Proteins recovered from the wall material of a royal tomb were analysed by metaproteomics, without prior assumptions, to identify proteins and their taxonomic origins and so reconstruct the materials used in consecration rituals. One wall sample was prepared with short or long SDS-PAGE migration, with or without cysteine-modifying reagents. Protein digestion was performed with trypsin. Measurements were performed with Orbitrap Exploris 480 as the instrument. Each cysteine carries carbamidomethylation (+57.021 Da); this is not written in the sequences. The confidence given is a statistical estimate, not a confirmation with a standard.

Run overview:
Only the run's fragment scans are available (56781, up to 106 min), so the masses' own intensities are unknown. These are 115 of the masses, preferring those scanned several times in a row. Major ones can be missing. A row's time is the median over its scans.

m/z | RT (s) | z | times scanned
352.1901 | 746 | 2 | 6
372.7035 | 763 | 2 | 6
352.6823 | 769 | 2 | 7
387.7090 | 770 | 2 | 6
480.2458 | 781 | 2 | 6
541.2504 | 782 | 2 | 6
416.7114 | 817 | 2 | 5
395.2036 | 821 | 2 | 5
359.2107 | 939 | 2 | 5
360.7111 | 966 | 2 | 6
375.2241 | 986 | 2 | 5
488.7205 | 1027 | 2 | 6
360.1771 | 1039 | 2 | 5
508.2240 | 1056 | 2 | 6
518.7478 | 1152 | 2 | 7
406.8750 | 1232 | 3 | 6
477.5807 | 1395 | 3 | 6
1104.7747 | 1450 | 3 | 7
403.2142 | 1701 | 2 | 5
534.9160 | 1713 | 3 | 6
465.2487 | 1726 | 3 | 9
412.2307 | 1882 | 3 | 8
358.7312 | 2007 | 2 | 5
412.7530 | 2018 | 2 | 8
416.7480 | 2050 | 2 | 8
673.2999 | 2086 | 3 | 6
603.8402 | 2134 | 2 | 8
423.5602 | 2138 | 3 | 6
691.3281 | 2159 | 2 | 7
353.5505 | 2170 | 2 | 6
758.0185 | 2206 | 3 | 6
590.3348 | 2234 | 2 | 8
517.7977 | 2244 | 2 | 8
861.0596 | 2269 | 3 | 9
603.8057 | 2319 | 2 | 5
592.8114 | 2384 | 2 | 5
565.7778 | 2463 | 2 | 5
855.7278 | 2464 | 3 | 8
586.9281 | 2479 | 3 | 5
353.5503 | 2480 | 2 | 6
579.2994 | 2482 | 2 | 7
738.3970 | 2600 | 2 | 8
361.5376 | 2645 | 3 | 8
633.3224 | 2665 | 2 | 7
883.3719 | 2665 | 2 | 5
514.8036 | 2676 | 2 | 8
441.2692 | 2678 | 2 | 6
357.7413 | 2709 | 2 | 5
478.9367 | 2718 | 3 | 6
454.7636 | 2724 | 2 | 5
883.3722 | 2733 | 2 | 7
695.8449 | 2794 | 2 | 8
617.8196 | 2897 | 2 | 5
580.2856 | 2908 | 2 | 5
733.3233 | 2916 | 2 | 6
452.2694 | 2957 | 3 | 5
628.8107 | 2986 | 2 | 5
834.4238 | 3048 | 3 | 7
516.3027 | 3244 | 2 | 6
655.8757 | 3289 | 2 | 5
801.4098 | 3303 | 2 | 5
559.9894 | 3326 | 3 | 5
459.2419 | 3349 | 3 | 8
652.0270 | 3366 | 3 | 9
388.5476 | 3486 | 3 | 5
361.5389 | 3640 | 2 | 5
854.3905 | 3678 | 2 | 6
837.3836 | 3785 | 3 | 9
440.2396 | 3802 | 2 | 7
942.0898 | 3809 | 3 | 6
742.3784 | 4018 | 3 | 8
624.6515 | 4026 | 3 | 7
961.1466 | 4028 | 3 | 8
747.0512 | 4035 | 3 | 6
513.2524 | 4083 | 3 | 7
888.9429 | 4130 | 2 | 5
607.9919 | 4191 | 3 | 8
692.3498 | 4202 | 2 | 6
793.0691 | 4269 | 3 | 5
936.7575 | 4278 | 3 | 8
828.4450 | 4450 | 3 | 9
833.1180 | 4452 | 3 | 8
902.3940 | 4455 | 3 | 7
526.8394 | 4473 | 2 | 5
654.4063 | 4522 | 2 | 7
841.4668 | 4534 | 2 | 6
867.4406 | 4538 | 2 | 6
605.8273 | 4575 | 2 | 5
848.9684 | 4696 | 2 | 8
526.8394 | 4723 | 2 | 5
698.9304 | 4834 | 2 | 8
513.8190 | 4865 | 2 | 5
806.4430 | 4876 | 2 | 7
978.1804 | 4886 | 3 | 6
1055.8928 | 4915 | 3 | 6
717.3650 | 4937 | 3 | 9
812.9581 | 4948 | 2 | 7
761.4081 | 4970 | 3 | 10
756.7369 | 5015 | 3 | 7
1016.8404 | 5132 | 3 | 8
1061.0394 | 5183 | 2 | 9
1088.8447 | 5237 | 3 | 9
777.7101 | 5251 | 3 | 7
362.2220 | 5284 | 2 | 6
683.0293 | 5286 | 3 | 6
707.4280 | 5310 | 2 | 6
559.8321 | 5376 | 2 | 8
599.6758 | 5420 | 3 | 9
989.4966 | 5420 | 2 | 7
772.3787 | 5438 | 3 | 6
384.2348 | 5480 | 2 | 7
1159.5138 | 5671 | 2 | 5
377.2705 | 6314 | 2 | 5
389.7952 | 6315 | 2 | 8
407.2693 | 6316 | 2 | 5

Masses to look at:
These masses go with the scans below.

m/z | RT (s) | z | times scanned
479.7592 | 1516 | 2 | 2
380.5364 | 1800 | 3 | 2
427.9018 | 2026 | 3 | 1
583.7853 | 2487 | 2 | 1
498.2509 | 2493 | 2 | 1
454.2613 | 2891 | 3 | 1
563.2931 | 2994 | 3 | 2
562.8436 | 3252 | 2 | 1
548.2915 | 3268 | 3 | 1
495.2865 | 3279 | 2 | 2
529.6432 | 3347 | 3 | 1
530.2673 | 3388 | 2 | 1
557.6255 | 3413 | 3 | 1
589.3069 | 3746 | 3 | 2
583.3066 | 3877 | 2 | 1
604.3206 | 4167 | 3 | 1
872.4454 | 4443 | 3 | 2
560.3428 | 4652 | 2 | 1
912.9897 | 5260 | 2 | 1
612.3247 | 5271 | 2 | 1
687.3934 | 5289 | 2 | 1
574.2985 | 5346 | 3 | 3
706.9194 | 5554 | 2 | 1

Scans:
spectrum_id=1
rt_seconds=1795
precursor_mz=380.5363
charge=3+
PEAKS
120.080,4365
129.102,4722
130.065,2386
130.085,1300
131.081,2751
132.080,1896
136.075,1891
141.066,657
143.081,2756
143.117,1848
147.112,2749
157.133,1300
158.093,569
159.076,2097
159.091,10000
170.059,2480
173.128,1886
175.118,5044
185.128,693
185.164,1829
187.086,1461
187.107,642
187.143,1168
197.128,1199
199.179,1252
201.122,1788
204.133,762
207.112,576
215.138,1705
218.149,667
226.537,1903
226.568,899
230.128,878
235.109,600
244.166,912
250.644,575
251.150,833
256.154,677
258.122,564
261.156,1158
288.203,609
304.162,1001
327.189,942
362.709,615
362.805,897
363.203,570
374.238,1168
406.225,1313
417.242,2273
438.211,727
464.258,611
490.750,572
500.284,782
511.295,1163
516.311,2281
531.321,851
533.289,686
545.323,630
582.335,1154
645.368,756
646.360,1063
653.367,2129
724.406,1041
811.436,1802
Shortlist:
1. AAWSAAAHLGGK: 99%
Assignments: 129.102 [y1-H2O], 130.085 [y1-NH3], 131.081 [y3²⁺], 143.081 [b2], 147.112 [y1], 159.091 [immonium W], 187.107 [y2-NH3], 204.133 [y2], 256.154 [y5²⁺], 261.156 [y3], 327.189 [y7²⁺], 362.709 [y8²⁺], 374.238 [y4], 406.225 [y9²⁺], 490.750 [y10-NH3²⁺], 511.295 [y5], 582.335 [y6], 653.367 [y7], 724.406 [y8], 811.436 [y9]

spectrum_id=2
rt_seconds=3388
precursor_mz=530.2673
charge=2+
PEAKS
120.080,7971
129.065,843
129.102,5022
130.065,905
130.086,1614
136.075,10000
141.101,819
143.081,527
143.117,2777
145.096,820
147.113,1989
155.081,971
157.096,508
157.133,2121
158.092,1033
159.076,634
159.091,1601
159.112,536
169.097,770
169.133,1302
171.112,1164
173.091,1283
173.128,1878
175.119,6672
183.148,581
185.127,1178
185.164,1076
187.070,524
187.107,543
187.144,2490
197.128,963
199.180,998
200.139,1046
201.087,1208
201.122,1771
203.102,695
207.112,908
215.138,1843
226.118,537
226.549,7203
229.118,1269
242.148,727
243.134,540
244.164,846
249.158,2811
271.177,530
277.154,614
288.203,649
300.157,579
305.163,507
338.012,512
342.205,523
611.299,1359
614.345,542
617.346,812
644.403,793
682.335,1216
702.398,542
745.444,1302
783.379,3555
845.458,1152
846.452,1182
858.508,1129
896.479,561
Shortlist:
1. YLTASAMFR: 80%
2. none of these: 20%
Assignments: 120.080 [immonium F], 136.075 [immonium Y], 158.092 [y1-NH3], 175.119 [y1], 249.158 [a2], 277.154 [b2], 305.163 [y2-NH3], 611.299 [y5], 682.335 [y6], 783.379 [y7], 896.479 [y8]

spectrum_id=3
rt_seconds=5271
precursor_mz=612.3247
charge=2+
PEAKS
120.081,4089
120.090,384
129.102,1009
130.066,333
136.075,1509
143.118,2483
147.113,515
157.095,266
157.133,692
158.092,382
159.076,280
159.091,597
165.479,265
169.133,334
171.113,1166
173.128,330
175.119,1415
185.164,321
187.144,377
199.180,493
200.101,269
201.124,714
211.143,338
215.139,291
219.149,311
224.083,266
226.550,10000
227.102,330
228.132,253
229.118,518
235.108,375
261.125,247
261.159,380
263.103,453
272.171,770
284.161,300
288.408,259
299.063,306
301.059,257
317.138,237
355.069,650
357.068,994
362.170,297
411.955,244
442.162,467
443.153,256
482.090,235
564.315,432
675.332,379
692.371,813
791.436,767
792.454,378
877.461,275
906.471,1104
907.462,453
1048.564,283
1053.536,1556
Shortlist:
1. AVFDVQEFLR: 99%
Assignments: 120.081 [immonium F], 143.118 [a2], 158.092 [y1-NH3], 171.113 [b2], 175.119 [y1], 362.170 [int. VFD], 564.315 [y4], 692.371 [y5], 791.436 [y6], 906.471 [y7], 1053.536 [y8]

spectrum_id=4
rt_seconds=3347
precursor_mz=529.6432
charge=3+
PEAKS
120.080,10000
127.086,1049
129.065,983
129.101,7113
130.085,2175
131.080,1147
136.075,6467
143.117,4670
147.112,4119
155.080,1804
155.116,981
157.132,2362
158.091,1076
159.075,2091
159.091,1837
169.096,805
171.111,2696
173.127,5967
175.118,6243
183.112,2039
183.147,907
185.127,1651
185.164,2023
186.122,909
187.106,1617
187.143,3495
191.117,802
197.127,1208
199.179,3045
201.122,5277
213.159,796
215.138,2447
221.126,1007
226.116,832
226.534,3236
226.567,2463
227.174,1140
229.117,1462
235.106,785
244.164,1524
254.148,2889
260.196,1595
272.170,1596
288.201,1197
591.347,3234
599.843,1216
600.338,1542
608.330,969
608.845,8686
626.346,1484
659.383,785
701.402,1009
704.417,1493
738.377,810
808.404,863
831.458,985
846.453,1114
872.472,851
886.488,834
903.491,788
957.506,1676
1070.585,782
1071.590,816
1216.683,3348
Shortlist:
1. LSAVPGTQ(deam)KLPYALK: 85%
2. none of these: 15%
Assignments: 129.101 [y1-H2O], 130.085 [y1-NH3], 136.075 [immonium Y], 147.112 [y1], 173.127 [a2], 183.112 [b2-H2O], 201.122 [b2], 244.164 [a3], 254.148 [b3-H2O], 260.196 [y2], 591.347 [y5], 599.843 [y11-H2O²⁺], 600.338 [y11-NH3²⁺], 608.330 [b7-H2O], 608.845 [y11²⁺], 626.346 [b7], 1216.683 [y11]

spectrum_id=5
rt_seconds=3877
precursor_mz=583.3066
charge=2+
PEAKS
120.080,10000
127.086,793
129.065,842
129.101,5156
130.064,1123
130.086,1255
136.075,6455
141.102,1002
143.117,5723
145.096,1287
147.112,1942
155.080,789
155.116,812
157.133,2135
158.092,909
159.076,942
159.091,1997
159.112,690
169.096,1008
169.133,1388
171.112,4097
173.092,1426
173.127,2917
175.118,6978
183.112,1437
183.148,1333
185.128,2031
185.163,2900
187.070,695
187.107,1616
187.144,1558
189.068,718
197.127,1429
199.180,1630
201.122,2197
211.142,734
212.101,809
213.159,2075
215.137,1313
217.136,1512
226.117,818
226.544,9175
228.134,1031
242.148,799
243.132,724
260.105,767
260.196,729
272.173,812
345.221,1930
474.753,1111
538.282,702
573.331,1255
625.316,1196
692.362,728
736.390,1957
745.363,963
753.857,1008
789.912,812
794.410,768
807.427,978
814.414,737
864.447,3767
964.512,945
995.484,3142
Shortlist:
1. AVMGAYLDGLR: 99%
Assignments: 136.075 [immonium Y], 143.117 [a2], 158.092 [y1-NH3], 171.112 [b2], 175.118 [y1], 260.105 [int. MGA], 345.221 [y3], 573.331 [y5], 736.390 [y6], 807.427 [y7], 864.447 [y8], 995.484 [y9]

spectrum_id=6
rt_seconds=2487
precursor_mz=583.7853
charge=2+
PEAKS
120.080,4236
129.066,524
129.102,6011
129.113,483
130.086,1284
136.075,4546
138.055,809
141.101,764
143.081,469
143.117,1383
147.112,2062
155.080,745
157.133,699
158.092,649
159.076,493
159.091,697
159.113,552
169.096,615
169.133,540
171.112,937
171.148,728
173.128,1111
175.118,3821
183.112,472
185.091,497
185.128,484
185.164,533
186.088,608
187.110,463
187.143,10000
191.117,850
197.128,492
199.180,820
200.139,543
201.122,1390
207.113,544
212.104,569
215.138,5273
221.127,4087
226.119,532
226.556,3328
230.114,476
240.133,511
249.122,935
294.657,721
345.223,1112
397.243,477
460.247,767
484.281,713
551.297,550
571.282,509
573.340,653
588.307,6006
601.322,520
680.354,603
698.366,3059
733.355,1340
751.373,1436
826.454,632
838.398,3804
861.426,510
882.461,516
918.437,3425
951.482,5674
Shortlist:
1. TFGQCIDAVR: 99%
Assignments: 120.080 [immonium F], 129.113 [immonium R], 158.092 [y1-NH3], 175.118 [y1], 221.127 [a2], 249.122 [b2], 345.223 [y3], 460.247 [y4], 573.340 [y5], 733.355 [y6], 861.426 [y7], 918.437 [y8]

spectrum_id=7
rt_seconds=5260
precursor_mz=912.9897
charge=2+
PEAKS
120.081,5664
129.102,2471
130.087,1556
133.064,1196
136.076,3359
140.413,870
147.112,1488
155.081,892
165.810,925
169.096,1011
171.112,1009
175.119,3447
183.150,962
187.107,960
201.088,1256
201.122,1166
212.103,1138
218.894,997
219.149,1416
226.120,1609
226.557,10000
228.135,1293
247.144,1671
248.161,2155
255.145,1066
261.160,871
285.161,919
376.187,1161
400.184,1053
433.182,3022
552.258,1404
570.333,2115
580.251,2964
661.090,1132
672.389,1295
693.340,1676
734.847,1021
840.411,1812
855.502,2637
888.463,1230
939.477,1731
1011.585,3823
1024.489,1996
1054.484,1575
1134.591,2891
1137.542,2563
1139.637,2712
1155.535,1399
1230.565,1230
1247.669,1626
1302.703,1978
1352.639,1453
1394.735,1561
Shortlist:
1. FVEFYGAGVTALPLANR: 99%
Assignments: 120.081 [immonium F], 136.076 [immonium Y], 175.119 [y1], 219.149 [a2], 228.135 [int. AGV], 247.144 [b2], 376.187 [b3], 570.333 [y5], 855.502 [y8], 1011.585 [y10], 1139.637 [y12], 1302.703 [y13]

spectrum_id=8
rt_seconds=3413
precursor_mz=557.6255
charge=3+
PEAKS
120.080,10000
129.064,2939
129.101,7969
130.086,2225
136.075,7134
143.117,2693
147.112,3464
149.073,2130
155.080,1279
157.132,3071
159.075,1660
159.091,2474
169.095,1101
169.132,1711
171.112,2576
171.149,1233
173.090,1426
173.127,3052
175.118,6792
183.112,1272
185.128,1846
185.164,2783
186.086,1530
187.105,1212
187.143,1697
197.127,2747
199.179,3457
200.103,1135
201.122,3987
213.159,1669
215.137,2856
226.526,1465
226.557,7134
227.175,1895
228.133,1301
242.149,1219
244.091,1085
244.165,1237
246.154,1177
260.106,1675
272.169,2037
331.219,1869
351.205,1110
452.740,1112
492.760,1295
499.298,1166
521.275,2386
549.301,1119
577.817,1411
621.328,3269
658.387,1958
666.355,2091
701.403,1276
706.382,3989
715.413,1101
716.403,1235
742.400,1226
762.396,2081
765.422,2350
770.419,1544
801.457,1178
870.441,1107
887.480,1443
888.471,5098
Shortlist:
1. MQGLSLGPADLAADRR: 99%
Assignments: 175.118 [y1], 260.106 [b2], 331.219 [y2], 351.205 [y6²⁺], 492.760 [y9²⁺], 521.275 [y10²⁺], 577.817 [y11²⁺], 621.328 [y12²⁺], 701.403 [y6], 706.382 [y14²⁺], 770.419 [y15²⁺], 870.441 [y8-NH3]

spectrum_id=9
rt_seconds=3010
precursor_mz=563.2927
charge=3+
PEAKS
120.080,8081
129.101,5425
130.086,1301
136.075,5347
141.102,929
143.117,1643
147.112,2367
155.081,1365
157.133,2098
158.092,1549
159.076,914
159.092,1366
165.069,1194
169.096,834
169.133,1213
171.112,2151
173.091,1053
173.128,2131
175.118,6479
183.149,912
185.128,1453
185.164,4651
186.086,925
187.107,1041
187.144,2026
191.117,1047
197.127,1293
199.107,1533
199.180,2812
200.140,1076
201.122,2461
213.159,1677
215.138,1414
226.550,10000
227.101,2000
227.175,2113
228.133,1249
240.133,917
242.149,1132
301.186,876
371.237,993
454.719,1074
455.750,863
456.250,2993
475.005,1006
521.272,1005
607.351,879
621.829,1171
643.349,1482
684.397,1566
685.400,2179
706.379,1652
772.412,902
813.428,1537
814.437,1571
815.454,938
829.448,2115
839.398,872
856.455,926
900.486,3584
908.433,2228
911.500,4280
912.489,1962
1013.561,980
Shortlist: no reliable match

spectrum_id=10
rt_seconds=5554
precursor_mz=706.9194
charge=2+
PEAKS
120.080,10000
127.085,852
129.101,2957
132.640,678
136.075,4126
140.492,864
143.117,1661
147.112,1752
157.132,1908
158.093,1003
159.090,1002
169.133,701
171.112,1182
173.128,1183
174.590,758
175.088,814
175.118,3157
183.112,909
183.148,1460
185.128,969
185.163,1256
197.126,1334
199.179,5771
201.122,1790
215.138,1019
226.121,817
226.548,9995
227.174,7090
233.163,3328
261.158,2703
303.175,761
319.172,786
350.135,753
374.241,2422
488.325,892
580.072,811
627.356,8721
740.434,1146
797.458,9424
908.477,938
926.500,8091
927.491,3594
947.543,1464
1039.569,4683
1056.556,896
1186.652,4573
Shortlist:
1. ILFLEGLPNLQR: 99%
Assignments: 120.080 [immonium F], 143.117 [int. GL-CO], 158.093 [y1-NH3], 171.112 [int. GL], 175.118 [y1], 199.179 [a2], 227.174 [b2], 233.163 [int. LF-CO], 261.158 [int. LF], 303.175 [y2], 374.241 [b3], 627.356 [y5], 740.434 [y6], 797.458 [y7], 926.500 [y8], 1186.652 [y10]

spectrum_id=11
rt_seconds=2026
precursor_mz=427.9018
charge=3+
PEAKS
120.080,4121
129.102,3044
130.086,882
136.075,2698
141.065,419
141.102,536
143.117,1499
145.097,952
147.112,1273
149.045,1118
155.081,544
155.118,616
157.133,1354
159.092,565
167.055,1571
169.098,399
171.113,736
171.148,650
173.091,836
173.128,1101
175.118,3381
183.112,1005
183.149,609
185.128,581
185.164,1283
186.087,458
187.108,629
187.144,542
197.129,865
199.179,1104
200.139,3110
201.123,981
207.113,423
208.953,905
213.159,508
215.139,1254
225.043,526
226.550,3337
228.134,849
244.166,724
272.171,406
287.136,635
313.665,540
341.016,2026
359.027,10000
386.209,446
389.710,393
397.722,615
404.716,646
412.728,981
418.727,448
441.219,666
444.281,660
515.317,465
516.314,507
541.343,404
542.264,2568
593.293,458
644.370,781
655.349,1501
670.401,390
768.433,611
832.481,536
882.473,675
Shortlist:
1. NLTANLITHER: 99%
Assignments: 175.118 [y1], 200.139 [a2], 228.134 [b2], 287.136 [y2-NH3], 441.219 [y3], 542.264 [y4], 655.349 [y5], 768.433 [y6], 882.473 [y7]

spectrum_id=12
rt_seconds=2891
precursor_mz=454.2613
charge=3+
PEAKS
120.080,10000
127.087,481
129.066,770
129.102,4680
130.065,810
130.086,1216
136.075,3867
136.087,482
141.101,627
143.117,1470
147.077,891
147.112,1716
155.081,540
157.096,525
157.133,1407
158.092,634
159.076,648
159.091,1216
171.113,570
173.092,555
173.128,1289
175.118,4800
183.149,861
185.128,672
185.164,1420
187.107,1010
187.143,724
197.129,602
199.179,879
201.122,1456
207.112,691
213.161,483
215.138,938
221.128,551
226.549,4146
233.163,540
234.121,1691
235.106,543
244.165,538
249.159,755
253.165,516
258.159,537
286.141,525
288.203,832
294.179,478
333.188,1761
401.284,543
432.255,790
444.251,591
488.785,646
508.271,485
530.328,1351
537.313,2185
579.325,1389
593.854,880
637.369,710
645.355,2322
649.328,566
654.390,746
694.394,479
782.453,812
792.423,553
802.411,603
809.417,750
Shortlist:
1. SSLRPLQFVSAR: 99%
Assignments: 120.080 [immonium F], 147.077 [a2], 158.092 [y1-NH3], 175.118 [y1], 333.188 [y3], 432.255 [y4], 444.251 [b4], 537.313 [y9²⁺], 579.325 [y5], 593.854 [y10²⁺], 637.369 [y11²⁺], 654.390 [b6], 782.453 [b7]

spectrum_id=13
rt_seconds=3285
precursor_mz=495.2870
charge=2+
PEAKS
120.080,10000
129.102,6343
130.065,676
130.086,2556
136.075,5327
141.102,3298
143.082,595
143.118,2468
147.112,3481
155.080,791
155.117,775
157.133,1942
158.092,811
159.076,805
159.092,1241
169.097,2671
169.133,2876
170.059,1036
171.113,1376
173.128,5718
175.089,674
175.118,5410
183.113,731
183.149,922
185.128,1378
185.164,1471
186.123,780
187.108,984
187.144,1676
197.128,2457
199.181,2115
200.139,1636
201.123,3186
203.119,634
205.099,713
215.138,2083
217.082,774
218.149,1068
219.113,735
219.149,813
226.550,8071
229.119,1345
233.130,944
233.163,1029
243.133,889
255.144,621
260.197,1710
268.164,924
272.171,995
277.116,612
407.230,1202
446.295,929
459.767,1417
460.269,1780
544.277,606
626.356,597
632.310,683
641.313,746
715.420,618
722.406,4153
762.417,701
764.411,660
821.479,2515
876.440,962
Shortlist:
1. APVFESVIK: 99%
Assignments: 120.080 [immonium F], 129.102 [y1-H2O], 130.086 [y1-NH3], 141.102 [a2], 147.112 [y1], 169.097 [b2], 215.138 [y4-NH3²⁺], 260.197 [y2], 268.164 [b3], 446.295 [y4], 459.767 [y8²⁺], 544.277 [b5], 722.406 [y6], 821.479 [y7]

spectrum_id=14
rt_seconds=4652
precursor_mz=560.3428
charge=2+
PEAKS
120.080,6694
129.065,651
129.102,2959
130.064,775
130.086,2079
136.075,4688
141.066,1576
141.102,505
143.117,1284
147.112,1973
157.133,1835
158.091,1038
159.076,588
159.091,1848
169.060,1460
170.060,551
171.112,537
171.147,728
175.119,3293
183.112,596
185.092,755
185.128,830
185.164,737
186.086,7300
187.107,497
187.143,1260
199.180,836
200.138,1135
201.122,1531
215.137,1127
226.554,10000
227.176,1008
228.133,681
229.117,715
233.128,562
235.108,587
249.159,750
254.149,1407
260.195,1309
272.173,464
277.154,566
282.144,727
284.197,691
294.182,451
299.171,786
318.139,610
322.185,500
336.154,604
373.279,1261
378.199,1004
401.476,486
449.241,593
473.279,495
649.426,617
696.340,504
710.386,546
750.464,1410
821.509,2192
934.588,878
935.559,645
Shortlist:
1. ANIATYLLLK: 99%
Assignments: 129.102 [y1-H2O], 130.086 [y1-NH3], 136.075 [immonium Y], 147.112 [y1], 158.091 [a2], 169.060 [b2-NH3], 186.086 [b2], 260.195 [y2], 282.144 [b3-NH3], 299.171 [b3], 336.154 [int. ATY], 373.279 [y3], 378.199 [int. TYL], 649.426 [y5], 750.464 [y6], 821.509 [y7], 934.588 [y8]

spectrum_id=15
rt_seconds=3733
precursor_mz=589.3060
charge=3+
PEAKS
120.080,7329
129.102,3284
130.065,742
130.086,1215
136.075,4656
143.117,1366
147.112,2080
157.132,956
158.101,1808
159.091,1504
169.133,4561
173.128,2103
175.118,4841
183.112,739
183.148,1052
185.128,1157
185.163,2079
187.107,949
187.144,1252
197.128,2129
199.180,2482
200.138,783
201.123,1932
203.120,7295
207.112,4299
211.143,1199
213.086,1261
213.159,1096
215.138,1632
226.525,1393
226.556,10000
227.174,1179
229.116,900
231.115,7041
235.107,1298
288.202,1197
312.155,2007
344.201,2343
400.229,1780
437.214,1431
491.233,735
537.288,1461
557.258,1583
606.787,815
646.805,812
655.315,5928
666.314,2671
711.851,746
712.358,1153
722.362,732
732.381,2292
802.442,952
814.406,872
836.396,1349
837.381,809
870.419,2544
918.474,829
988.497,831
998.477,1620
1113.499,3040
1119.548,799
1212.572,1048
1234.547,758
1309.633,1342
Shortlist:
1. MVILPVDQGFEHGPAR: 99%
Assignments: 120.080 [immonium F], 175.118 [y1], 203.120 [a2], 231.115 [b2], 312.155 [int. PVD], 344.201 [b3], 400.229 [y4], 491.233 [y9-NH3²⁺], 537.288 [y5], 557.258 [y10²⁺], 606.787 [y11²⁺], 646.805 [y12-NH3²⁺], 655.315 [y12²⁺], 711.851 [y13²⁺], 712.358 [b13²⁺], 870.419 [y8], 998.477 [y9], 1113.499 [y10], 1212.572 [y11], 1309.633 [y12]

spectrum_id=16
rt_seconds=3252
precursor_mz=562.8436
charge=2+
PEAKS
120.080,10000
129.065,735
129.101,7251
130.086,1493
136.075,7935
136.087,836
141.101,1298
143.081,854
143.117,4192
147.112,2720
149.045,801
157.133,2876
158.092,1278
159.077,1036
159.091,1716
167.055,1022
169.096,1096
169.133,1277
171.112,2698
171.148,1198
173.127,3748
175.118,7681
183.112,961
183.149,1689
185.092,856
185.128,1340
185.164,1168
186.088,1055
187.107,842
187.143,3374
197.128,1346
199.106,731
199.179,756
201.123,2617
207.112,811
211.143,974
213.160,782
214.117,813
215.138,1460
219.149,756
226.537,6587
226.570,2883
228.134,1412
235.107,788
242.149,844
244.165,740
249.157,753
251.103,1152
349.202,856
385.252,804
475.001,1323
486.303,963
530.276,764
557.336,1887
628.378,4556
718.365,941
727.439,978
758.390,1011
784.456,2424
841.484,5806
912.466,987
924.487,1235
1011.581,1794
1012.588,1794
Shortlist:
1. IGLGGVAATPIR: 50%
2. IGLGGVAATPLR: 50%
The I/L forms fit the peaks equally well.
Assignments (best match): 143.117 [a2], 158.092 [y1-NH3], 171.112 [b2], 175.118 [y1], 214.117 [int. GGV], 228.134 [int. GLG], 242.149 [int. VAA], 385.252 [y3], 486.303 [y4], 557.336 [y5], 628.378 [y6], 727.439 [y7], 784.456 [y8], 841.484 [y9], 1011.581 [y11], 1012.588 [y11 M+1]

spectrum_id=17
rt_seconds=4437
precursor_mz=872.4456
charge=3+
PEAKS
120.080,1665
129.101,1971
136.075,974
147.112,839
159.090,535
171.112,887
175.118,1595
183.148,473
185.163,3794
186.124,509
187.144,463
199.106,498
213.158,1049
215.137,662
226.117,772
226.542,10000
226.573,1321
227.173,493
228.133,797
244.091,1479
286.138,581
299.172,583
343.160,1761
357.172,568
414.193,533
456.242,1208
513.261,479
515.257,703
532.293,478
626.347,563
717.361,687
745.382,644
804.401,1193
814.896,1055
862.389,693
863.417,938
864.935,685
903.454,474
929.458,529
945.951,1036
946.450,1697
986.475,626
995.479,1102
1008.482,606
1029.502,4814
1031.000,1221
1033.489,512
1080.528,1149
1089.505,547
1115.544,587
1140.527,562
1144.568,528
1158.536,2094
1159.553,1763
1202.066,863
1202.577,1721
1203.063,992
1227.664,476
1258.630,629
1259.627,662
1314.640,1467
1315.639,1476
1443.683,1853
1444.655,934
Shortlist:
1. VLDGAVAVFDGKEGVEPQSEQVWR: 99%
Assignments: 120.080 [immonium F], 159.090 [immonium W], 171.112 [int. AV], 175.118 [y1], 185.163 [a2], 186.124 [int. GK], 213.158 [b2], 226.117 [int. PQ], 228.133 [int. QV], 244.091 [int. DGA], 286.138 [int. LDG], 299.172 [int. GAVA], 343.160 [int. DGAV], 456.242 [b5], 515.257 [y8²⁺], 626.347 [b7], 717.361 [y5], 804.401 [y6], 814.896 [y14²⁺], 863.417 [y15-H2O²⁺], 945.951 [y16²⁺], 946.450 [y16²⁺ M+1], 986.475 [y17-H2O²⁺], 995.479 [y17²⁺], 1029.502 [y8], 1031.000 [y18²⁺], 1080.528 [y19²⁺], 1140.527 [y9-H2O], 1144.568 [y21²⁺], 1158.536 [y9], 1202.066 [y22²⁺], 1202.577 [y22²⁺ M+1], 1258.630 [y23²⁺], 1314.640 [y11], 1315.639 [y11 M+1], 1443.683 [y12]

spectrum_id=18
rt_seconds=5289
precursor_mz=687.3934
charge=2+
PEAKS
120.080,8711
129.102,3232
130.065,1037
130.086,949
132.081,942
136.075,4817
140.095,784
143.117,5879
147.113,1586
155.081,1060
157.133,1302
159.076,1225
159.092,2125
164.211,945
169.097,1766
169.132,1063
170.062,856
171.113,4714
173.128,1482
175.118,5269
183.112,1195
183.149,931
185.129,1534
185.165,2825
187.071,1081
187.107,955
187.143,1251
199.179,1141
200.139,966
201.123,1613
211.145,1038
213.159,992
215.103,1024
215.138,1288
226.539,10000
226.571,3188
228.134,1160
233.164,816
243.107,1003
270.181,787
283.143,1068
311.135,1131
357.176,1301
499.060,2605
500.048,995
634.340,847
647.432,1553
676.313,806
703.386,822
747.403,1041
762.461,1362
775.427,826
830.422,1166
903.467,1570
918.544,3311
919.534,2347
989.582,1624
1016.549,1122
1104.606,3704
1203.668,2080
Shortlist:
1. AVVDAGVDLFVIR: 70%
2. AVVDAGVDIFVIR: 30%
The I/L forms fit the peaks equally well.
Assignments (best match): 120.080 [immonium F], 143.117 [a2], 171.113 [b2], 175.118 [y1], 228.134 [int. AGV], 270.181 [b3], 647.432 [y5], 762.461 [y6], 918.544 [y8], 989.582 [y9], 1104.606 [y10], 1203.668 [y11]

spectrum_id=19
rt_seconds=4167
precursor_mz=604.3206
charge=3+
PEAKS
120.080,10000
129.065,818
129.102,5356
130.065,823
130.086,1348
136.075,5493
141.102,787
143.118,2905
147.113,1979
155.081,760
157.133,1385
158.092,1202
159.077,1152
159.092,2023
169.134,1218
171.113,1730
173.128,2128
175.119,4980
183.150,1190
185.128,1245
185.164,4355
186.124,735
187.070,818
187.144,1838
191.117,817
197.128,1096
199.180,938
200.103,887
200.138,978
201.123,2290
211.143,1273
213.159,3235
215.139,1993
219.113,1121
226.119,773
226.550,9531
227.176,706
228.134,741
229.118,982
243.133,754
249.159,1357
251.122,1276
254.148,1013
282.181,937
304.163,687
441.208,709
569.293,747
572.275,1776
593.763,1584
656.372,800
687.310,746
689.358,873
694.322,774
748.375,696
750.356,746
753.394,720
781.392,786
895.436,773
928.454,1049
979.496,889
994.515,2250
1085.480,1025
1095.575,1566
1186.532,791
Shortlist:
1. LVVLSITGFGHDGPEGGR: 90%
Assignments: 120.080 [immonium F], 158.092 [y1-NH3], 175.119 [y1], 185.164 [a2], 213.159 [b2], 572.275 [y6], 593.763 [y12²⁺], 687.310 [y7], 750.356 [y15²⁺], 781.392 [b16-H2O²⁺], 1085.480 [y11], 1186.532 [y12]

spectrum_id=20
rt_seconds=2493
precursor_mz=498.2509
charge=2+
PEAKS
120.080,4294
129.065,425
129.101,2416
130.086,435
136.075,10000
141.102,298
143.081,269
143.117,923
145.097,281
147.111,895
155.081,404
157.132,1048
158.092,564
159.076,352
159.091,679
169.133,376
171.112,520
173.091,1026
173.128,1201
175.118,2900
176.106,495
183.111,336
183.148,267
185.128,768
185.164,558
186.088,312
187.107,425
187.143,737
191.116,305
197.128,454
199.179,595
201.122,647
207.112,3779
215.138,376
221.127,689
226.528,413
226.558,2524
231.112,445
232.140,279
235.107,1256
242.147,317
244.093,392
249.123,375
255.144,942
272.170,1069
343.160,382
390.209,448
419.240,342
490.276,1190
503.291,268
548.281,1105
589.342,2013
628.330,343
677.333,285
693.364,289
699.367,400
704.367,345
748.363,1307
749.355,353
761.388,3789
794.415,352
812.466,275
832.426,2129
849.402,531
Shortlist:
1. YAGDVAFPR: 99%
Assignments: 120.080 [immonium F], 129.065 [int. AG], 136.075 [immonium Y], 143.117 [int. VA-CO], 158.092 [y1-NH3], 171.112 [int. VA], 175.118 [y1], 207.112 [a2], 235.107 [b2], 244.093 [int. AGD], 255.144 [y2-NH3], 272.170 [y2], 343.160 [int. AGDV], 419.240 [y3], 490.276 [y4], 589.342 [y5], 704.367 [y6], 761.388 [y7], 832.426 [y8]

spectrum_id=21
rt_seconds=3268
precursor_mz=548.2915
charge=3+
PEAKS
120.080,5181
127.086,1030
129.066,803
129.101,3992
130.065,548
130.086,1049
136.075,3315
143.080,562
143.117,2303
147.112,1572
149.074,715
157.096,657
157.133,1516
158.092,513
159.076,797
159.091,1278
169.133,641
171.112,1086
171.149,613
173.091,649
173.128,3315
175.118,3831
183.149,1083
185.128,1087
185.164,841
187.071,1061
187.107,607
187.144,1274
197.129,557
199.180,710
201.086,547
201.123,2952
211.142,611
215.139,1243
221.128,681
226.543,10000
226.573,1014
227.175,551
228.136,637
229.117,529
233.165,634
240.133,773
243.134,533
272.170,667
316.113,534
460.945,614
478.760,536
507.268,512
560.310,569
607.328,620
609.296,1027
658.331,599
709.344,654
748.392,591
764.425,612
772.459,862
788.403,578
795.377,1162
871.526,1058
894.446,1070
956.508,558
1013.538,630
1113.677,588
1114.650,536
Shortlist:
1. MQGISLGPADLAADRK: 90%
Assignments: 129.101 [y1-H2O], 130.086 [y1-NH3], 147.112 [y1], 478.760 [y9²⁺], 507.268 [y10²⁺], 560.310 [y5], 607.328 [y12²⁺], 956.508 [y9], 1013.538 [y10]

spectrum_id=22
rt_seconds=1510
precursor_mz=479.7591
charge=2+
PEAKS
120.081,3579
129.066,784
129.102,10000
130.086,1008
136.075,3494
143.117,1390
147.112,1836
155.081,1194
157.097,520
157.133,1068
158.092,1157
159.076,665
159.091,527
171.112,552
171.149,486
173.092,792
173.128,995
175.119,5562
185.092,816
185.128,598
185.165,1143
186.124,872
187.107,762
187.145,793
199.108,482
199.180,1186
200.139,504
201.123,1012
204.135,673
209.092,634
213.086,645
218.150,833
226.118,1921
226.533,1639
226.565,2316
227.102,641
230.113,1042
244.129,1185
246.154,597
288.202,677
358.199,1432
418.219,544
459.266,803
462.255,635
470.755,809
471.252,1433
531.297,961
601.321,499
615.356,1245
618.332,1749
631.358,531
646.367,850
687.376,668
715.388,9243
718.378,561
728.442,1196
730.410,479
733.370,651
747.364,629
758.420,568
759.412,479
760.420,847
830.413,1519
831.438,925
Shortlist:
1. KDPSLGWR: 95%
Assignments: 158.092 [y1-NH3], 159.091 [immonium W], 175.119 [y1], 226.118 [b2-H2O], 227.102 [b2-NH3], 244.129 [b2], 358.199 [y6²⁺], 418.219 [y3], 470.755 [parent-H2O²⁺], 531.297 [y4], 618.332 [y5], 715.388 [y6], 830.413 [y7]

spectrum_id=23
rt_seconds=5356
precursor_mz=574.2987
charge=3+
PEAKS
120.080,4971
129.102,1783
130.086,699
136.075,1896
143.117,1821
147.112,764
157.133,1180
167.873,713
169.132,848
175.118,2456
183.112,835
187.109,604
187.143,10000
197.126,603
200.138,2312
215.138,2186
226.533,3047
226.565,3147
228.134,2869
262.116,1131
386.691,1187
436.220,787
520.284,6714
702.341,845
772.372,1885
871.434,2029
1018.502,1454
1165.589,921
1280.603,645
Shortlist:
1. TLNLNFFVHDPFTR: 99%
Assignments: 120.080 [immonium F], 175.118 [y1], 187.143 [a2], 197.126 [b2-H2O], 200.138 [int. LN-CO], 215.138 [b2], 228.134 [int. LN], 262.116 [int. NF], 386.691 [y6²⁺], 436.220 [y7²⁺], 520.284 [y4], 772.372 [y6], 871.434 [y7], 1018.502 [y8]

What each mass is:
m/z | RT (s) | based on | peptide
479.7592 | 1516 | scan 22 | KDPSLGWR
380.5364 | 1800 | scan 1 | AAWSAAAHLGGK
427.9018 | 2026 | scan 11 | NLTANLITHER
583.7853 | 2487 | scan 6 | TFGQCIDAVR
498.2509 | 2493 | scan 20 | YAGDVAFPR
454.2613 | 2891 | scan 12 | SSLRPLQFVSAR
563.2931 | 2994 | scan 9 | unlabelled
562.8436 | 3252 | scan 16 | IGLGGVAATPIR (I or L uncertain)
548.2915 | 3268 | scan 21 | MQGISLGPADLAADRK
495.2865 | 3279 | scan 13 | APVFESVIK
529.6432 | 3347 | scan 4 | LSAVPGTQ(deam)KLPYALK
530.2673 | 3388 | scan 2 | YLTASAMFR (uncertain)
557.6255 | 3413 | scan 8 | MQGLSLGPADLAADRR
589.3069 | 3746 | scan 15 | MVILPVDQGFEHGPAR
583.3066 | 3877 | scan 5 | AVMGAYLDGLR
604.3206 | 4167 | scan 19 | LVVLSITGFGHDGPEGGR
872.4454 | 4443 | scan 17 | VLDGAVAVFDGKEGVEPQSEQVWR
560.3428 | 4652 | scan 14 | ANIATYLLLK
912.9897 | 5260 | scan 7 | FVEFYGAGVTALPLANR
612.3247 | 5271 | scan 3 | AVFDVQEFLR
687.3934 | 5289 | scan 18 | AVVDAGVDLFVIR (I or L uncertain)
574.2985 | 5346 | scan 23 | TLNLNFFVHDPFTR
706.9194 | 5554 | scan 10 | ILFLEGLPNLQR